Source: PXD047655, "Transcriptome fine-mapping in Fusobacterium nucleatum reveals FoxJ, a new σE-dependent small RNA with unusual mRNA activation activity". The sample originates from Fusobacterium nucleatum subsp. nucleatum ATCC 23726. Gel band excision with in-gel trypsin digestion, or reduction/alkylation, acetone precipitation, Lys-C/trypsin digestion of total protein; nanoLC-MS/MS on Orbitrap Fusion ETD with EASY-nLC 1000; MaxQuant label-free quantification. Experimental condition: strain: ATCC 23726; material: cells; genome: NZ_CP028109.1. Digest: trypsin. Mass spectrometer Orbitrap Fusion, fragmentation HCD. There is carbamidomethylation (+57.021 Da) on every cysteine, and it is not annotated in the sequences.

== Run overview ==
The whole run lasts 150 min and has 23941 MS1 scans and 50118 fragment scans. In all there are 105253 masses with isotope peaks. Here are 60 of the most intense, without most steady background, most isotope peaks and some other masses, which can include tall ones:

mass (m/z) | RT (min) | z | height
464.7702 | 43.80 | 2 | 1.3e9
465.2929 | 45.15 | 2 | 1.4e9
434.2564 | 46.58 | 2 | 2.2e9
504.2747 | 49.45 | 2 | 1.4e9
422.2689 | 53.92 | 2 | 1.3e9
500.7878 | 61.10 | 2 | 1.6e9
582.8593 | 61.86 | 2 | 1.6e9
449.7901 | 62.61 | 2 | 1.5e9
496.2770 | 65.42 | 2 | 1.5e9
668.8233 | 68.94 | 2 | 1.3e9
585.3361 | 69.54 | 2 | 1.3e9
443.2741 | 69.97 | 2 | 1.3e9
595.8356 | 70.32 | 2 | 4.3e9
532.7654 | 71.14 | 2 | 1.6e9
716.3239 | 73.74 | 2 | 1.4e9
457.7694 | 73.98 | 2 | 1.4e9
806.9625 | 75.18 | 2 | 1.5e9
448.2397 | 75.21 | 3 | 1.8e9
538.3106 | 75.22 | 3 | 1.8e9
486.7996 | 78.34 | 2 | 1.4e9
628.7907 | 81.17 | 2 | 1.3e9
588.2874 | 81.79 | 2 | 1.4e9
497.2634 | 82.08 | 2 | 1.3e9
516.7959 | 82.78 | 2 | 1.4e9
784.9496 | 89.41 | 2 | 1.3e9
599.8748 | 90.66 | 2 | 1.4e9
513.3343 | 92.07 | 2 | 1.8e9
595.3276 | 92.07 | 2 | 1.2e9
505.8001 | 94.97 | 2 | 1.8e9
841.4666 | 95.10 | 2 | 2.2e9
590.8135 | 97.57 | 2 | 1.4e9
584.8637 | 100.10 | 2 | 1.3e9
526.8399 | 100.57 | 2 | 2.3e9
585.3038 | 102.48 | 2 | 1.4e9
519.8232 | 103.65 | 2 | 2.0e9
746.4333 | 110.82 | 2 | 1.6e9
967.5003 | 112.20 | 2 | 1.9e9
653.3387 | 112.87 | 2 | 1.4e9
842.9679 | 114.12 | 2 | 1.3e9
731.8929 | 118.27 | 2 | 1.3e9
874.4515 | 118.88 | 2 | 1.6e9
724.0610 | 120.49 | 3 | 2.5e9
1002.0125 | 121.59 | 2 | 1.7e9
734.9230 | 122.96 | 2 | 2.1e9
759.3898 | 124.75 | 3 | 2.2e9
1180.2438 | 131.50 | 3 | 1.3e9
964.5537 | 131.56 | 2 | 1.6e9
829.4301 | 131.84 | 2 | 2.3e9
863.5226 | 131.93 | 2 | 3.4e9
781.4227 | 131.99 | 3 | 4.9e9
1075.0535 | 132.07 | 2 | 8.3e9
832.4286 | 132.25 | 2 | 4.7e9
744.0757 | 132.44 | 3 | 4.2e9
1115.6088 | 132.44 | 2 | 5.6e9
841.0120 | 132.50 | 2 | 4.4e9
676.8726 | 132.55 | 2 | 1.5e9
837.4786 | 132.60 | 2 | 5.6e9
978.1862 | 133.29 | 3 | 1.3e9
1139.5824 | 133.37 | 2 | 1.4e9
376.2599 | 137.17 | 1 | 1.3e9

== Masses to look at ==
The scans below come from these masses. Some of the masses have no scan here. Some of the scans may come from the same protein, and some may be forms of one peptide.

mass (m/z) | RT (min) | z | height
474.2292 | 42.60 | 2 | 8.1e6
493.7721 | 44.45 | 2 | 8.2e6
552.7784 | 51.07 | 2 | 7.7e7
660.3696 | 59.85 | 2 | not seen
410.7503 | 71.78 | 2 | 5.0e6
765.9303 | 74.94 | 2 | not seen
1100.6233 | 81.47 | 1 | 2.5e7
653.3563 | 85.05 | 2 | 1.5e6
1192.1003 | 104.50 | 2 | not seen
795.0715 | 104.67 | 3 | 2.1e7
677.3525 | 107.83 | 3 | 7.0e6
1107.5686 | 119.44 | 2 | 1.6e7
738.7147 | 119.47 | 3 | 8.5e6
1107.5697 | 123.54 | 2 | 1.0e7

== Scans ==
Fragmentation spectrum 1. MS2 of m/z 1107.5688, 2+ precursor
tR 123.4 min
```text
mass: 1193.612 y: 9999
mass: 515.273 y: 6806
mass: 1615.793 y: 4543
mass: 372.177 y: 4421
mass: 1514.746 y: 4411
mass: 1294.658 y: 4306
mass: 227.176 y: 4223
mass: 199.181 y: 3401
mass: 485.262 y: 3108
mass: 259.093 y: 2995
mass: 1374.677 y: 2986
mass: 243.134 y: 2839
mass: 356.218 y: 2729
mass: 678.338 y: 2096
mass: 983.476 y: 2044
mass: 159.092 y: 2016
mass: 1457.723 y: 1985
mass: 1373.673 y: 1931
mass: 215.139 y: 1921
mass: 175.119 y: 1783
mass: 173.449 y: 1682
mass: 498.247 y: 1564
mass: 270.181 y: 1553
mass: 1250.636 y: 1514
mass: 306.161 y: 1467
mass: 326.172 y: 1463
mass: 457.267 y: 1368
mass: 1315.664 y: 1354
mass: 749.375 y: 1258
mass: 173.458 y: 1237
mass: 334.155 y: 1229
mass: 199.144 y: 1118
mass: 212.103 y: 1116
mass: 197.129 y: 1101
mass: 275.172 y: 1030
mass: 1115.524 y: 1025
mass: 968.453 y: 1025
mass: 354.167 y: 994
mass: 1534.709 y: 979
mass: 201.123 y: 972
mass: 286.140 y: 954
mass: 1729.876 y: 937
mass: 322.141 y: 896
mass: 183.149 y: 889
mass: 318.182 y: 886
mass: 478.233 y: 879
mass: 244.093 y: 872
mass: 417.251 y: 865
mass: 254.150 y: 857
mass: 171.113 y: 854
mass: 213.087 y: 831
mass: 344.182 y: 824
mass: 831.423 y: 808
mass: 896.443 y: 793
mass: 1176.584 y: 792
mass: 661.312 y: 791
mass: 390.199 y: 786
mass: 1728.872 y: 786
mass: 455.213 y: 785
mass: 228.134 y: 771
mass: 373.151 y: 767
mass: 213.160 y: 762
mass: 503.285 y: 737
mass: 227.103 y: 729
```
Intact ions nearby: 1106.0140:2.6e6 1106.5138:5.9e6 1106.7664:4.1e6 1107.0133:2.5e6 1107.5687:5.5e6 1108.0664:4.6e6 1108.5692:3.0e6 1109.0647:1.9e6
Peptide candidates:
1. ILEEITGYTPISFAYPWGR selected as M+1 (90%)
Protein: Polysaccharide deacetylase (HMPREF0397_0556, D5RBH1)
What each peak is: {"159.092": "immonium W", "175.119": "y(1)", "197.129": "internal IT-H2O", "199.181": "a(2)", "201.123": "internal IS", "215.139": "internal IT", "227.176": "b(2)", "243.134": "internal LE", "259.093": "internal EE", "322.141": "internal TGY", "326.172": "internal EIT-H2O", "344.182": "internal EIT", "354.167": "internal LEE-H2O", "356.218": "b(3)", "372.177": "internal LEE", "457.267": "a(4)", "485.262": "b(4)", "498.247": "y(4)-NH3", "515.273": "y(4)", "661.312": "y(5)-NH3", "678.338": "y(5)", "749.375": "y(6)", "896.443": "y(7)", "983.476": "y(8)", "1176.584": "y(10)-NH3", "1193.612": "y(10)", "1294.658": "y(11)", "1457.723": "y(12)", "1514.746": "y(13)", "1615.793": "y(14)", "1728.872": "y(15)", "1729.876": "y(15) isotope"}

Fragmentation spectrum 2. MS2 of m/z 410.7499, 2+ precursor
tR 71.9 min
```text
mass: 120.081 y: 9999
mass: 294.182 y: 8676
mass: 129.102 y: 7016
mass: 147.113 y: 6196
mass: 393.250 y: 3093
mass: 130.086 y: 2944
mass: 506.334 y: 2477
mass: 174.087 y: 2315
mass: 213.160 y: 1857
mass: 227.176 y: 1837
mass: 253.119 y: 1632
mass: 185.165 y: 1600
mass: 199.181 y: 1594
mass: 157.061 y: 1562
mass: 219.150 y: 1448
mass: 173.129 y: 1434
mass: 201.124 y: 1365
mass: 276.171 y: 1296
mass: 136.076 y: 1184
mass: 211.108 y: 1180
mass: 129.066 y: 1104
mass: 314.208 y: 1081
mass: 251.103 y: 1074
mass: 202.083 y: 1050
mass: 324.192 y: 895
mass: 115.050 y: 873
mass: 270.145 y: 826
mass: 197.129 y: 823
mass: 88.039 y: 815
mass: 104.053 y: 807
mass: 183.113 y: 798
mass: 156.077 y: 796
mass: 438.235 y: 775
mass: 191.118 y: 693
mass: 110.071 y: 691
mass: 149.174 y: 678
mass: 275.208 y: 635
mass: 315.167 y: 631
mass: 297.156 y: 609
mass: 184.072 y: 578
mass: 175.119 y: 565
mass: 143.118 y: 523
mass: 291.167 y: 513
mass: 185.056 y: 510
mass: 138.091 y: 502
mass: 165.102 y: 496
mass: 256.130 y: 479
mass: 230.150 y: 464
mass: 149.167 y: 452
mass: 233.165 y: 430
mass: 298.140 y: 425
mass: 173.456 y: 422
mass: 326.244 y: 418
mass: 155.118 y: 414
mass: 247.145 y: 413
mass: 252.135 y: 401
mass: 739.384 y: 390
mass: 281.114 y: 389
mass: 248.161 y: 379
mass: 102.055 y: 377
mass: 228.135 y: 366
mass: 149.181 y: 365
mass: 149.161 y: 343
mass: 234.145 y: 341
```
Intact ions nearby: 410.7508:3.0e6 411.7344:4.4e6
Peptide candidates:
1. NSIIVFK (99%)
Protein: Signal peptidase I (lepB, D5RBX7)
What each peak is: {"120.081": "immonium F", "129.102": "y(1)-H2O", "130.086": "y(1)-NH3", "147.113": "y(1)", "173.129": "internal SI-CO", "174.087": "a(2)", "183.113": "internal SI-H2O", "184.072": "b(2)-H2O", "185.056": "b(2)-NH3", "185.165": "internal IV-CO", "199.181": "internal II-CO", "201.124": "internal SI", "202.083": "b(2)", "213.160": "internal IV", "219.150": "internal VF-CO", "227.176": "internal II", "247.145": "internal VF", "276.171": "y(2)-H2O", "294.182": "y(2)", "297.156": "b(3)-H2O", "298.140": "b(3)-NH3", "314.208": "internal SII", "315.167": "b(3)", "326.244": "internal IIV", "393.250": "y(3)", "506.334": "y(4)"}

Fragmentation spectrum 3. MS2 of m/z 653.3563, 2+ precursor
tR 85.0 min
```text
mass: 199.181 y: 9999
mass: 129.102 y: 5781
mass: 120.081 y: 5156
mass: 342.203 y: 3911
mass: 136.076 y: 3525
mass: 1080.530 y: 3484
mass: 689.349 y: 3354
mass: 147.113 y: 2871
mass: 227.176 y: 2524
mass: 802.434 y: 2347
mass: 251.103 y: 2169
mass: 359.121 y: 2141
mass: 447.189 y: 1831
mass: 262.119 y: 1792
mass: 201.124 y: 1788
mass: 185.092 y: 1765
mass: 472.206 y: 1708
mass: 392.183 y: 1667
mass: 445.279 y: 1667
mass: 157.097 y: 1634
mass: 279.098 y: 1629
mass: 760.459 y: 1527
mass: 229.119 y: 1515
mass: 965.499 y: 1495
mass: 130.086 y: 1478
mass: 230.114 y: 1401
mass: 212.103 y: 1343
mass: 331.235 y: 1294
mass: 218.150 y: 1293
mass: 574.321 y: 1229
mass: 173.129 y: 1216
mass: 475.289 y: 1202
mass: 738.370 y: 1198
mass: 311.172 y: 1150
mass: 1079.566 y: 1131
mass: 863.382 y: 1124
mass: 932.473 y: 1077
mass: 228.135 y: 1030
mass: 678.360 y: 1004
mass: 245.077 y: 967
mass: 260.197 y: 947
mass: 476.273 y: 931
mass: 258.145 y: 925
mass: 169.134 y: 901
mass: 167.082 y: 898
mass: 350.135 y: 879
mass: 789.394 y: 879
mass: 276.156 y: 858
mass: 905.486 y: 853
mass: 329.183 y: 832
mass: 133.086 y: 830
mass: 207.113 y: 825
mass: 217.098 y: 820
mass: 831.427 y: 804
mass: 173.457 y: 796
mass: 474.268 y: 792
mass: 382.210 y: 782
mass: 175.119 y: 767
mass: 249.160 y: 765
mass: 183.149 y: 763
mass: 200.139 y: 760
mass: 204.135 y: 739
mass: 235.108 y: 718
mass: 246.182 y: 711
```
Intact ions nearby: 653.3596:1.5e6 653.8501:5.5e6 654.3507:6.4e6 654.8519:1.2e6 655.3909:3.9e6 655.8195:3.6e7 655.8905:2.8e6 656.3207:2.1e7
Peptide candidates:
1. PSFDVSVVTQVK (99%)
Protein: ATP synthase epsilon chain (atpC, Q8RGE3)
What each peak is: {"120.081": "immonium F", "129.102": "y(1)-H2O", "130.086": "y(1)-NH3", "147.113": "y(1)", "157.097": "a(2)", "167.082": "b(2)-H2O", "185.092": "b(2)", "246.182": "y(2)", "447.189": "b(4)", "475.289": "y(4)", "760.459": "y(7)", "831.427": "b(8)", "932.473": "b(9)"}
Probable co-eluting peptide: LLDYIDENLAK, 2+, precursor 653.85. Ions: y(2) 218.150, b(2) 227.176, y(3) 331.235, b(3) 342.203, y(4) 445.279, y(5) 574.321, y(6) 689.349, y(7) 802.434, y(8) 965.499, y(9) 1080.530

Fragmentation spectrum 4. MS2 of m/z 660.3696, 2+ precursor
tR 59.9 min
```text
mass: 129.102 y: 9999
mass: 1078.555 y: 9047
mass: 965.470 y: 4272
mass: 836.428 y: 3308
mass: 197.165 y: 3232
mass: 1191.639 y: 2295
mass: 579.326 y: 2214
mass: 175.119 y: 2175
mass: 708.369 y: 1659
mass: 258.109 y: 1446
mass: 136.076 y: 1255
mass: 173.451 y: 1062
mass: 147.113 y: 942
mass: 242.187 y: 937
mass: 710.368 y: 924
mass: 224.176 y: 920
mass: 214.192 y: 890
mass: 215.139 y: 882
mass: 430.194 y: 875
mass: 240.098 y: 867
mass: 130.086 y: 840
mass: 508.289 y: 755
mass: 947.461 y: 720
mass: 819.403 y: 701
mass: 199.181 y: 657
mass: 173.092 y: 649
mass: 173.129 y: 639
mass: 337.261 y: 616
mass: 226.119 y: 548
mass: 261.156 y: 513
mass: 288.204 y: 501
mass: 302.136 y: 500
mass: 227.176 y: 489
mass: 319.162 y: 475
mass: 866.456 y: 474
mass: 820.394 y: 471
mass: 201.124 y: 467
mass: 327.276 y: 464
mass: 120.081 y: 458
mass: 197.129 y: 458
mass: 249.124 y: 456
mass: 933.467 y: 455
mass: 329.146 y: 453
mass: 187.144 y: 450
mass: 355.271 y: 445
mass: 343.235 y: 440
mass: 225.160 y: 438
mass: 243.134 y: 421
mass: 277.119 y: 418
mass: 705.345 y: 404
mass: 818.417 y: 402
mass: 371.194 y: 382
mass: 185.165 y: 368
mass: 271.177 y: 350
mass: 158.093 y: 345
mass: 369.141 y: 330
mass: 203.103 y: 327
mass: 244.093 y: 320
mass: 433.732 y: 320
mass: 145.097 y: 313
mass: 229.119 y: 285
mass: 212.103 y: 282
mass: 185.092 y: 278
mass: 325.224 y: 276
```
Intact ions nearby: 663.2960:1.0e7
Peptide candidates:
1. KILEQEAGYLR (99%)
Protein: ATP synthase epsilon chain (atpC, Q8RGE3)
What each peak is: {"136.076": "immonium Y", "158.093": "y(1)-NH3", "175.119": "y(1)", "199.181": "internal IL-CO", "214.192": "a(2)", "215.139": "internal LE-CO", "224.176": "b(2)-H2O", "225.160": "b(2)-NH3", "227.176": "internal IL", "240.098": "internal EQ-H2O", "242.187": "b(2)", "243.134": "internal LE", "258.109": "internal EQ", "271.177": "y(2)-NH3", "288.204": "y(2)", "327.276": "a(3)", "329.146": "internal QEA", "337.261": "b(3)-H2O", "355.271": "b(3)", "371.194": "internal LEQ", "508.289": "y(4)", "579.326": "y(5)", "708.369": "y(6)", "818.417": "y(7)-H2O", "819.403": "y(7)-NH3", "836.428": "y(7)", "947.461": "y(8)-H2O", "965.470": "y(8)", "1078.555": "y(9)", "1191.639": "y(10)"}

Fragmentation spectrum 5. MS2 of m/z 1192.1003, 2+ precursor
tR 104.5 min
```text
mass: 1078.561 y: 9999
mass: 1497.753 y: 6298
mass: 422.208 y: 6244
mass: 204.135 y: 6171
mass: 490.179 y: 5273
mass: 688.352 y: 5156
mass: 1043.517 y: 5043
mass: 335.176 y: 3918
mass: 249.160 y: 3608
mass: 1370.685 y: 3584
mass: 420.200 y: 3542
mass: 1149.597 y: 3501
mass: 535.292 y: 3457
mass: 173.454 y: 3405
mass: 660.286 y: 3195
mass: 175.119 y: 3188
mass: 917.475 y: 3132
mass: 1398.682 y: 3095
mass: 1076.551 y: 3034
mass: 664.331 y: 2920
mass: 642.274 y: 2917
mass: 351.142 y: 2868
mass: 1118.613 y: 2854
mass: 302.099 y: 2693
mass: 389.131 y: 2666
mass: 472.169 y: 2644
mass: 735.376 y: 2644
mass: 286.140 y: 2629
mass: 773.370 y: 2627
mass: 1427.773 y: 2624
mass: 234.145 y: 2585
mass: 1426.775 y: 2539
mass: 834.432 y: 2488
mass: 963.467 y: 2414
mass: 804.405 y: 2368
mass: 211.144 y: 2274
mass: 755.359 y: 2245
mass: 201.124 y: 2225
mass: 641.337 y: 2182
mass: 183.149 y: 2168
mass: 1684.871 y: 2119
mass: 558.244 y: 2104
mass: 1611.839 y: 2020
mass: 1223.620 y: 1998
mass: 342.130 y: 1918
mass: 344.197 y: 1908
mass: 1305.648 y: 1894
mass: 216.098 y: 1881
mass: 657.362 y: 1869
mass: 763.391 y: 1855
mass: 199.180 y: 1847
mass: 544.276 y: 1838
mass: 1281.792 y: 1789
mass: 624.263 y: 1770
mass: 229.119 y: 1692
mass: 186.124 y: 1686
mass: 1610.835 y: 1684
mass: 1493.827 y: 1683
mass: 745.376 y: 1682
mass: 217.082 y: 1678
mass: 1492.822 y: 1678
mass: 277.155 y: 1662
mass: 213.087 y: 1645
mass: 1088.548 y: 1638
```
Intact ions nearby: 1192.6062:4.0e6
Peptide candidates:
1. TSEGDIGILPNHAPFVAELSMGK (99%)
Protein: ATP synthase epsilon chain (atpC, Q8RGE3)
What each peak is: {"186.124": "y(2)-H2O", "204.135": "y(2)", "286.140": "internal GDI", "302.099": "internal EGD", "335.176": "y(3)", "344.197": "internal PFV", "389.131": "internal SEGD", "420.200": "internal PNHA", "422.208": "y(4)", "472.169": "b(5)-H2O", "490.179": "b(5)", "535.292": "y(5)", "544.276": "internal PFVAE", "642.274": "b(7)-H2O", "657.362": "internal PFVAEL", "660.286": "b(7)", "664.331": "y(6)", "735.376": "y(7)", "745.376": "a(8)", "755.359": "b(8)-H2O", "773.370": "b(8)", "834.432": "y(8)", "1078.561": "y(10)", "1149.597": "y(11)", "1305.648": "b(13)", "1497.753": "y(14)", "1610.835": "y(15)", "1611.839": "y(15) isotope"}

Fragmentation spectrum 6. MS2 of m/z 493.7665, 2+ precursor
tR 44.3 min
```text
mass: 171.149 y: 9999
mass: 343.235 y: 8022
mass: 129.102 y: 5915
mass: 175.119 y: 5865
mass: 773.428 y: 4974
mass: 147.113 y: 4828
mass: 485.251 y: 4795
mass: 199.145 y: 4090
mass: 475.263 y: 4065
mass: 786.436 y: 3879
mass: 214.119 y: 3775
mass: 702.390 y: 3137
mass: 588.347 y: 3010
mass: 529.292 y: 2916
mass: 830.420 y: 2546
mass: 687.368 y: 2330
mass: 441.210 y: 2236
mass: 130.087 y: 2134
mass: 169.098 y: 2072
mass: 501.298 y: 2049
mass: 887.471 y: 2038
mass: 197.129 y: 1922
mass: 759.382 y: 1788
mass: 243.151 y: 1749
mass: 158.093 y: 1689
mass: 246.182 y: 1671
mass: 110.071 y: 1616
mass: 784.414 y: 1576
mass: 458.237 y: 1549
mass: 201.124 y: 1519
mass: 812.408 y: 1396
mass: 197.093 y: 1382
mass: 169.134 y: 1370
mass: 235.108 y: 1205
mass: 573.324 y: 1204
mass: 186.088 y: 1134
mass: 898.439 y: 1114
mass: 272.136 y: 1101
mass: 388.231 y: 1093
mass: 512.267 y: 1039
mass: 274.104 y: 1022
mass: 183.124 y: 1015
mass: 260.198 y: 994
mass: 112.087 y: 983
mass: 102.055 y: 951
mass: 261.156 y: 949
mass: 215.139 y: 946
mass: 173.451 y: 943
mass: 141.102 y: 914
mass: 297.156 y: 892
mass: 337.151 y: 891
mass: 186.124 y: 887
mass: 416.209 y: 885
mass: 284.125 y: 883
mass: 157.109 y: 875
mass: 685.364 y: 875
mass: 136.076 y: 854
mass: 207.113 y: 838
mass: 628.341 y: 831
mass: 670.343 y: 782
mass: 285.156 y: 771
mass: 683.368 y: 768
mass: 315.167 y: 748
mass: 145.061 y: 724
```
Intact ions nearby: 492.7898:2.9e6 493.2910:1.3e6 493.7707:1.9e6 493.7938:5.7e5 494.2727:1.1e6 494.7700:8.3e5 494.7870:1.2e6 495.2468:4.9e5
Peptide candidates:
1. RAMGLPGER (99%)
Protein: Signal peptidase I (lepB, D5RBX7)
What each peak is: {"102.055": "immonium E", "112.087": "immonium R-NH3", "157.109": "y(1)-H2O", "158.093": "y(1)-NH3", "175.119": "y(1)", "284.125": "internal PGE", "416.209": "b(4)", "441.210": "y(4)-NH3", "458.237": "y(4)", "485.251": "prec-NH3++", "501.298": "a(5)", "512.267": "b(5)-NH3", "529.292": "b(5)", "628.341": "y(6)", "683.368": "b(7)", "759.382": "y(7)", "784.414": "a(8)", "812.408": "b(8)", "830.420": "y(8)"}
Probable co-eluting peptide: VNANLSVNR, 2+, precursor 493.77. Ions: b(2) 214.119, b(3) 285.156, y(3) 388.231, y(4) 475.263, y(5) 588.347, y(6) 702.390, y(7) 773.428, y(8) 887.471

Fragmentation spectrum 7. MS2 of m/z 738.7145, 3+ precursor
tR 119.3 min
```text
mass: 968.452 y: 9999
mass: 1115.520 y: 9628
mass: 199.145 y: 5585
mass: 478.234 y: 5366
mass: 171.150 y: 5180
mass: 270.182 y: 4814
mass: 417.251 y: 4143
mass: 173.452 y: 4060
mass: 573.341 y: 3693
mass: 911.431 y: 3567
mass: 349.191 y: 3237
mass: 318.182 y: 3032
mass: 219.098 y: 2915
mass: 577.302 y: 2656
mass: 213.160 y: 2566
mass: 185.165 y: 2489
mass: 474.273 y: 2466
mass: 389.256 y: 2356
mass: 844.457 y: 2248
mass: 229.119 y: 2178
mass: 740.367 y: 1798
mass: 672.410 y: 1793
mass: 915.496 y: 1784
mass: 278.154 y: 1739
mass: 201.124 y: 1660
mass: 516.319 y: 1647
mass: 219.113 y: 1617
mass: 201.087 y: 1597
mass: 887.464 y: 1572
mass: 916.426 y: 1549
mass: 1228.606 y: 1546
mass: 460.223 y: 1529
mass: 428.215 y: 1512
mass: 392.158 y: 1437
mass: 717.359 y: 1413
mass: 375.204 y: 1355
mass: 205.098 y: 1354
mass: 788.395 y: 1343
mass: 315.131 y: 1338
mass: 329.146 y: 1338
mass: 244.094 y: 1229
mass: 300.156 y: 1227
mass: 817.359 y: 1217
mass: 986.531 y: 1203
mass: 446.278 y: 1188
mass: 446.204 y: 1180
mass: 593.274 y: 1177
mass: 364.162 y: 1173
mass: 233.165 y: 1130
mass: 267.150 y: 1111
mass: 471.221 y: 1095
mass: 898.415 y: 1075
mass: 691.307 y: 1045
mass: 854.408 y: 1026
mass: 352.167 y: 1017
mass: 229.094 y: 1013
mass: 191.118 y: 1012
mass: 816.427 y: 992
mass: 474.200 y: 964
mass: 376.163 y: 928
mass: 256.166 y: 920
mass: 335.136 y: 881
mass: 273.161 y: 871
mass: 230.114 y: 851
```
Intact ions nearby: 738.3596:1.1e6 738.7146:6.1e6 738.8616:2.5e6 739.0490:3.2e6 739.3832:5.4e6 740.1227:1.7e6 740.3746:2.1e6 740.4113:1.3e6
Peptide candidates:
1. VVAFVGVGDAAIFGGNYVEAMK (99%)
Protein: Flavodoxin (HMPREF0397_0570, D5RBI5)
What each peak is: {"171.150": "a(2)", "191.118": "internal AF-CO", "199.145": "b(2)", "201.087": "internal EA", "201.124": "internal VE-CO", "205.098": "internal FG", "219.113": "internal AF", "229.094": "internal GGN", "229.119": "internal VE", "244.094": "internal GDA", "256.166": "internal VGV", "270.182": "b(3)", "278.154": "y(2)", "300.156": "internal VEA", "315.131": "internal GDAA", "318.182": "internal VAF", "329.146": "internal GVGD", "335.136": "internal GNY", "349.191": "y(3)", "375.204": "internal AFVG", "376.163": "internal FGGN", "389.256": "a(4)", "392.158": "internal GGNY", "417.251": "b(4)", "460.223": "y(4)-H2O", "478.234": "y(4)", "516.319": "b(5)", "573.341": "b(6)", "577.302": "y(5)", "672.410": "b(7)", "740.367": "y(6)", "844.457": "b(9)", "854.408": "y(7)", "911.431": "y(8)", "915.496": "b(10)", "968.452": "y(9)", "986.531": "b(11)", "1115.520": "y(10)", "1228.606": "y(11)"}

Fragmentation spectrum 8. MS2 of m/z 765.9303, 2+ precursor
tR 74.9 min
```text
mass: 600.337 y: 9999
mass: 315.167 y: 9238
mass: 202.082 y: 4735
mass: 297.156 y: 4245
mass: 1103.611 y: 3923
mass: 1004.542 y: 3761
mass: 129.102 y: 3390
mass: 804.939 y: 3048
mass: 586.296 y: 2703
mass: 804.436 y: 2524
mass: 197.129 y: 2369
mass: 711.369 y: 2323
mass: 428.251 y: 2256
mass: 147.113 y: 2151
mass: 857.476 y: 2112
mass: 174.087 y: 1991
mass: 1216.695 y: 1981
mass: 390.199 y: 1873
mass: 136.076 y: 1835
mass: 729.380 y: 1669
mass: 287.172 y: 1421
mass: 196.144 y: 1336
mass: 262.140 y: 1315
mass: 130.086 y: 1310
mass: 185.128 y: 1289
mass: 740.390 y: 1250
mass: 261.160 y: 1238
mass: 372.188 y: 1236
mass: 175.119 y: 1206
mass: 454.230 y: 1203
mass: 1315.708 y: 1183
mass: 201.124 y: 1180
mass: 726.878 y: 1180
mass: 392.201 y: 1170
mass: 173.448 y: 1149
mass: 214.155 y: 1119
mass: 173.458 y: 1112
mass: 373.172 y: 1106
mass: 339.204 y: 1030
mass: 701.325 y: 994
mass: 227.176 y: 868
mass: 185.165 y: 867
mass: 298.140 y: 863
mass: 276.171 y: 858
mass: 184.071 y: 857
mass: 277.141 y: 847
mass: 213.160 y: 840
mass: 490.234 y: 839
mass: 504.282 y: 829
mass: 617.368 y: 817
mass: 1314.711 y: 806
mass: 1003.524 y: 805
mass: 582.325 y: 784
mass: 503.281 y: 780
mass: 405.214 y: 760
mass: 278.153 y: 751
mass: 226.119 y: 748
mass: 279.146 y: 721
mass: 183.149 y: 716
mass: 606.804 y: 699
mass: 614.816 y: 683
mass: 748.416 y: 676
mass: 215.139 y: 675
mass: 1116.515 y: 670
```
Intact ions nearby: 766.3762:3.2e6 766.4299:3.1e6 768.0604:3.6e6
Compared with scan 2, this peptide measures about 710.36 Da heavier. The peaks in common include that scan's b(2), b(3) and y(1). Shifted by that mass: that scan's y(2) to 1004.542 (y(8) here), y(3) to 1103.611 (y(9) here), y(4) to 1216.695 (y(10) here).
Peptide candidates:
1. NSIIVFKEPIQDK (99%)
Protein: Signal peptidase I (lepB, D5RBX7)
What each peak is: {"129.102": "y(1)-H2O", "130.086": "y(1)-NH3", "147.113": "y(1)", "174.087": "a(2)", "184.071": "b(2)-H2O", "185.165": "internal IV-CO", "201.124": "internal SI", "202.082": "b(2)", "213.160": "internal IV", "227.176": "internal II", "262.140": "y(2)", "276.171": "internal FK", "287.172": "a(3)", "297.156": "b(3)-H2O", "298.140": "b(3)-NH3", "315.167": "b(3)", "339.204": "internal PIQ", "372.188": "y(3)-H2O", "373.172": "y(3)-NH3", "390.199": "y(3)", "405.214": "internal FKE", "428.251": "b(4)", "454.230": "internal PIQD", "503.281": "y(4)", "504.282": "internal VFKE", "582.325": "y(5)-H2O", "600.337": "y(5)", "711.369": "y(6)-H2O", "729.380": "y(6)", "857.476": "y(7)", "1004.542": "y(8)", "1103.611": "y(9)", "1216.695": "y(10)"}

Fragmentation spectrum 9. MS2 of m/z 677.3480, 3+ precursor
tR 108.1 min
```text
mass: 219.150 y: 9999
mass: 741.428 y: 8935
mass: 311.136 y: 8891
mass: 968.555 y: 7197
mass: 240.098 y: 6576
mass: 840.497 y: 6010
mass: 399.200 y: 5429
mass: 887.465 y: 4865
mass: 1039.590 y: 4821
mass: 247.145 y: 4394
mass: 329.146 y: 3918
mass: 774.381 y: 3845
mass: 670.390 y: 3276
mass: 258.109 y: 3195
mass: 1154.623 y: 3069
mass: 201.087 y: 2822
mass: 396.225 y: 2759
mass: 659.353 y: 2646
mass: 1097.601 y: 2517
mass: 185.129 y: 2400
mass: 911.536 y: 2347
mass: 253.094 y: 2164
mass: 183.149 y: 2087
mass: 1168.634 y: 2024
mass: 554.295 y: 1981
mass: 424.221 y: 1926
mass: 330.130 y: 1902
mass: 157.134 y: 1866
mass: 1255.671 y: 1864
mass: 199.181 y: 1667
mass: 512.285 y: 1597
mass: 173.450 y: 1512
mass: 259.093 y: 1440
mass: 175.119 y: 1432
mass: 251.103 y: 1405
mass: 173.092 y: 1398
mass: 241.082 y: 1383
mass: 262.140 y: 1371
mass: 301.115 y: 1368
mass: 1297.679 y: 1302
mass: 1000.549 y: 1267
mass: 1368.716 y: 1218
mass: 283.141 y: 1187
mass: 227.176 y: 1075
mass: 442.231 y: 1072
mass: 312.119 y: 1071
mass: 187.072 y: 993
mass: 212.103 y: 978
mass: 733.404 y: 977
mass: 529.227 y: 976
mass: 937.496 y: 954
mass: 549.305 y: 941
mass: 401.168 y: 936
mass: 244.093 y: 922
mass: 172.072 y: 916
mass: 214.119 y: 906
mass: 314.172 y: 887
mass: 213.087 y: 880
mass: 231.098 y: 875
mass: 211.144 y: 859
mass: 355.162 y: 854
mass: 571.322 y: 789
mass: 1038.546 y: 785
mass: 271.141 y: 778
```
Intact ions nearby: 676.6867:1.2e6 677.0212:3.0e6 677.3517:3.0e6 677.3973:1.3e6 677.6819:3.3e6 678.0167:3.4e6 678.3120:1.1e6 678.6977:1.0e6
Peptide candidates:
1. FVVNGEETGPILDFIHDK (99%)
Protein: Signal peptidase I (lepB, D5RBX7)
What each peak is: {"219.150": "a(2)", "247.145": "b(2)", "262.140": "y(2)", "271.141": "internal VNG", "301.115": "internal NGE", "399.200": "y(3)", "512.285": "y(4)", "549.305": "y(9)++", "659.353": "y(5)", "774.381": "y(6)", "887.465": "y(7)", "1000.549": "y(8)", "1097.601": "y(9)", "1154.623": "y(10)", "1255.671": "y(11)"}

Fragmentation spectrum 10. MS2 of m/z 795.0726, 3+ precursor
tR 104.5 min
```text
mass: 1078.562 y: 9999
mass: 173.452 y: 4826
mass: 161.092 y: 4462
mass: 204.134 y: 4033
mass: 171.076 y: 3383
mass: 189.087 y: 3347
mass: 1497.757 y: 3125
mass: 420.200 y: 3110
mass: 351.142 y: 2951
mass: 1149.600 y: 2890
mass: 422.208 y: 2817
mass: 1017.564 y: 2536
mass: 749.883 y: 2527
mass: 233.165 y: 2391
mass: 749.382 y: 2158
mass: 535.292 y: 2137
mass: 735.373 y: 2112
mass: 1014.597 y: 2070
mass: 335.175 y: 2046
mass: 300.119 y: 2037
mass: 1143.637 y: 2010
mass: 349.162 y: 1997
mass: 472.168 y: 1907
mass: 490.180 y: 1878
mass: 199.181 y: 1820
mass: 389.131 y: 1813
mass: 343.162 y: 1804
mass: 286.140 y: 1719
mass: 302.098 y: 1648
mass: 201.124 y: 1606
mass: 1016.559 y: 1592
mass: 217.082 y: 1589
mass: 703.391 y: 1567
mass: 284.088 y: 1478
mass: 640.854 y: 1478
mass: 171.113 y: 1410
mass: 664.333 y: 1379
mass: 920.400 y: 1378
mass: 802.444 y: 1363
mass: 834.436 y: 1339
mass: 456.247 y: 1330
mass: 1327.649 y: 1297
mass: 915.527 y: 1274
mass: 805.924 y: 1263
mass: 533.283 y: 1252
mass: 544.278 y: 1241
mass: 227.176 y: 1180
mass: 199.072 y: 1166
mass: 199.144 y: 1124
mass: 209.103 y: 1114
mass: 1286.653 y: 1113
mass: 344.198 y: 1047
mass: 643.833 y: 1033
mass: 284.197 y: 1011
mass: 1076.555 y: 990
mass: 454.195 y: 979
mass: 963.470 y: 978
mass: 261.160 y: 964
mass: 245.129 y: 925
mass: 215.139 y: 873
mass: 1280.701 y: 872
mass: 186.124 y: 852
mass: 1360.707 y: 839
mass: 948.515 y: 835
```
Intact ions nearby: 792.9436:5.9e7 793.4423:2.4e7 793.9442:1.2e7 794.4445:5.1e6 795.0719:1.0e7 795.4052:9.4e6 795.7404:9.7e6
The same neutral mass as scan 5, at another charge and at about the same time. Shared peaks include scan 5's y(4), y(5), y(6), y(7), y(8), y(10), y(11) and y(14).
Peptide candidates:
1. TSEGDIGILPNHAPFVAELSMGK (99%)
Protein: ATP synthase epsilon chain (atpC, Q8RGE3)
What each peak is: {"161.092": "a(2)", "171.076": "b(2)-H2O", "171.113": "internal IG", "186.124": "y(2)-H2O", "189.087": "b(2)", "199.072": "internal SE-H2O", "199.181": "internal IL-CO", "201.124": "internal LS", "204.134": "y(2)", "209.103": "internal HA", "217.082": "internal SE", "227.176": "internal IL", "245.129": "internal PF", "284.088": "internal EGD-H2O", "284.197": "internal IGI", "286.140": "internal GDI", "300.119": "b(3)-H2O", "302.098": "internal EGD", "335.175": "y(3)", "343.162": "internal GDIG", "344.198": "internal PFV", "349.162": "internal PNH", "389.131": "internal SEGD", "420.200": "internal PNHA", "422.208": "y(4)", "472.168": "b(5)-H2O", "490.180": "b(5)", "535.292": "y(5)", "544.278": "internal PFVAE", "643.833": "y(12)++", "664.333": "y(6)", "735.373": "y(7)", "749.382": "y(14)++", "749.883": "y(14)++ isotope", "805.924": "y(15)++", "834.436": "y(8)", "1078.562": "y(10)", "1149.600": "y(11)", "1286.653": "y(12)", "1497.757": "y(14)"}

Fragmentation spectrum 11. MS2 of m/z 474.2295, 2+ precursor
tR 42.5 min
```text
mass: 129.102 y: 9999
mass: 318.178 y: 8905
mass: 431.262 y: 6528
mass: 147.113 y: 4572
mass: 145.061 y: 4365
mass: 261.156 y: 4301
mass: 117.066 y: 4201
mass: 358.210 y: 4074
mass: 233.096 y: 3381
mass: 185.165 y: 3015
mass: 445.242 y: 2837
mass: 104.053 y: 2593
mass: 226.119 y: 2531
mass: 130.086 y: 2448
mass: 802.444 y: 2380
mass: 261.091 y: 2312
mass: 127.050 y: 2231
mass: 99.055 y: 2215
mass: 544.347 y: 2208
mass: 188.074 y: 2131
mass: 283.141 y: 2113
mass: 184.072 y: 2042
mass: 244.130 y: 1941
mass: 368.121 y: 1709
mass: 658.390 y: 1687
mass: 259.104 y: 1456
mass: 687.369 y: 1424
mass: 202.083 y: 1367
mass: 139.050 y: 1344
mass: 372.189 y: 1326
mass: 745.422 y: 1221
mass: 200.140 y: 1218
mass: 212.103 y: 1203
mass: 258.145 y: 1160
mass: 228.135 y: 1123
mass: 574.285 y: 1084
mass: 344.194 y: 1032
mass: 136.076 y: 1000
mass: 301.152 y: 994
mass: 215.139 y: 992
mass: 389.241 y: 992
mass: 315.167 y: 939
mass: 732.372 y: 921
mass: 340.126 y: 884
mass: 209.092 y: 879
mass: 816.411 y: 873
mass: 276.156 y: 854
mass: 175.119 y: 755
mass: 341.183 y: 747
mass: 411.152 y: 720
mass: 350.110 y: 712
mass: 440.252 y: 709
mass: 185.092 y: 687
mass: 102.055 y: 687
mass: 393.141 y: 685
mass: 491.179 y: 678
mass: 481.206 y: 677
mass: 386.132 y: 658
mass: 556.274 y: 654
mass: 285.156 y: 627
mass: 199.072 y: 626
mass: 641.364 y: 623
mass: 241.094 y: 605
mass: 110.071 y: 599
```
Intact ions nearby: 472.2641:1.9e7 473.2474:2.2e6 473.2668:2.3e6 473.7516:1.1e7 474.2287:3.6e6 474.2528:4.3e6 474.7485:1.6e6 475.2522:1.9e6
Peptide candidates:
1. MEIESPNK (99%)
Protein: ATP synthase epsilon chain (atpC, Q8RGE3)
What each peak is: {"102.055": "immonium E", "104.053": "immonium M", "129.102": "y(1)-H2O", "130.086": "y(1)-NH3", "147.113": "y(1)", "233.096": "a(2)", "244.130": "y(2)-NH3", "261.091": "b(2)", "261.156": "y(2)", "341.183": "y(3)-NH3", "358.210": "y(3)", "445.242": "y(4)", "556.274": "y(5)-H2O", "574.285": "y(5)", "687.369": "y(6)", "816.411": "y(7)"}
Probable co-eluting peptide: GSGSNLLGNK, 2+, precursor 473.75. Ions: b(2) 145.061, b(3) 202.083, y(3) 318.178, y(4) 431.262, y(5) 544.347, y(6) 658.390, y(7) 745.422, y(8) 802.444

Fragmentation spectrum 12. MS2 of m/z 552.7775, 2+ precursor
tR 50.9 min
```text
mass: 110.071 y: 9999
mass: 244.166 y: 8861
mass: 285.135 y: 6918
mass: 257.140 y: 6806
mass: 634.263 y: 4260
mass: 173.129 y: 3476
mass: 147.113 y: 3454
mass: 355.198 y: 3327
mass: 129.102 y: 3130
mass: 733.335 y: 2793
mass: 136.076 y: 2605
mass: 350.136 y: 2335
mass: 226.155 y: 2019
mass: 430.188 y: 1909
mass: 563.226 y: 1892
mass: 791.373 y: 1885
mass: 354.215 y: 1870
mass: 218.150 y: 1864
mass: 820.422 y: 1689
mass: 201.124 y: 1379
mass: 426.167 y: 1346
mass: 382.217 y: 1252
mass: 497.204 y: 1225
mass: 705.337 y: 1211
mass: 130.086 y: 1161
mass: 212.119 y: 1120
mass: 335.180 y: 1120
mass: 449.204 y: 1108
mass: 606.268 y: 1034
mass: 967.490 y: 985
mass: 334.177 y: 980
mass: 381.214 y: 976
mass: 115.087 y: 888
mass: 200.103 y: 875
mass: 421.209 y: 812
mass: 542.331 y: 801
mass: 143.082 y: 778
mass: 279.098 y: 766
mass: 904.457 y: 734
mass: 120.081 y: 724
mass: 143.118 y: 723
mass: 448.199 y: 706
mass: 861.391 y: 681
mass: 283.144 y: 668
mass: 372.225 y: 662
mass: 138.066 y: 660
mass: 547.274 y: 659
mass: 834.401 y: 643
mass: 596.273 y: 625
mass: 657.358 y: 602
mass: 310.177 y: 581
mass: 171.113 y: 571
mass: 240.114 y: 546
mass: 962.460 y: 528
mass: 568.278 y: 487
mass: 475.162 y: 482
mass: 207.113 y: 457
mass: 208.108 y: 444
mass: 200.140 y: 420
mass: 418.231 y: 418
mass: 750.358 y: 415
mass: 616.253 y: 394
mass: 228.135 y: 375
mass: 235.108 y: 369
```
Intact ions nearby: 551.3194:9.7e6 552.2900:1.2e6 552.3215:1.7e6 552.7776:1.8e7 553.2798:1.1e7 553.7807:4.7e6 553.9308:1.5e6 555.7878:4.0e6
Peptide candidates:
1. HFYDAVQPK (99%)
Protein: Flavodoxin (HMPREF0397_0570, D5RBI5)
What each peak is: {"110.071": "immonium H", "120.081": "immonium F", "129.102": "y(1)-H2O", "130.086": "y(1)-NH3", "136.076": "immonium Y", "143.118": "internal AV-CO", "147.113": "y(1)", "171.113": "internal AV", "200.140": "internal VQ-CO", "226.155": "y(2)-H2O", "228.135": "internal VQ", "244.166": "y(2)", "257.140": "a(2)", "279.098": "internal YD", "285.135": "b(2)", "350.136": "internal YDA", "354.215": "y(3)-H2O", "355.198": "y(3)-NH3", "372.225": "y(3)", "426.167": "internal FYD", "430.188": "b(3)-H2O", "448.199": "b(3)", "449.204": "internal YDAV", "497.204": "internal FYDA", "542.331": "y(5)", "563.226": "b(4)", "606.268": "a(5)", "616.253": "b(5)-H2O", "634.263": "b(5)", "657.358": "y(6)", "705.337": "a(6)", "733.335": "b(6)", "820.422": "y(7)", "861.391": "b(7)", "967.490": "y(8)"}
Probable co-eluting peptide: AAGATWEEAAK, 2+, precursor 552.77. Ions: b(2) 143.082, b(3) 200.103, y(2) 218.150, y(4) 418.231, y(5) 547.274, y(7) 834.401, y(9) 962.460

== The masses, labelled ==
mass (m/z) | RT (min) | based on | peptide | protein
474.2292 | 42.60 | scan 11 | MEIESPNK | atpC
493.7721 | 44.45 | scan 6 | RAMGLPGER | lepB
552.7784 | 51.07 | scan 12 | HFYDAVQPK | Flavodoxin (D5RBI5)
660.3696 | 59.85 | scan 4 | KILEQEAGYLR | atpC
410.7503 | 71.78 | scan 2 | NSIIVFK | lepB
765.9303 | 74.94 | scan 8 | NSIIVFKEPIQDK | lepB
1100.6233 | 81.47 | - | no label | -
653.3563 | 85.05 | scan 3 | PSFDVSVVTQVK | atpC
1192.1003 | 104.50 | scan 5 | TSEGDIGILPNHAPFVAELSMGK | atpC
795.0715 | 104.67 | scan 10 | TSEGDIGILPNHAPFVAELSMGK | atpC
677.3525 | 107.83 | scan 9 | FVVNGEETGPILDFIHDK | lepB
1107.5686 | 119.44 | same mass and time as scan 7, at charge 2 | VVAFVGVGDAAIFGGNYVEAMK | Flavodoxin (D5RBI5)
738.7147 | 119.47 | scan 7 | VVAFVGVGDAAIFGGNYVEAMK | Flavodoxin (D5RBI5)
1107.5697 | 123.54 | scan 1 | ILEEITGYTPISFAYPWGR selected as M+1 | Polysaccharide deacetylase (D5RBH1)

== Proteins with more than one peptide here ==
- Scans 2, 6, 8 and 9: 4 peptides of Signal peptidase I (lepB, D5RBX7). These scans cover residues 125-137, 143-151 and 232-249 of its 312 residues.
- Scans 3, 4, 5, 10 and 11: 4 peptides of ATP synthase epsilon chain (atpC, Q8RGE3). These scans cover residues 2-24 and 27-57 of its 134 residues.
- Scans 7 and 12: 2 peptides of Flavodoxin (HMPREF0397_0570, D5RBI5). These scans cover residues 79-109 of its 167 residues.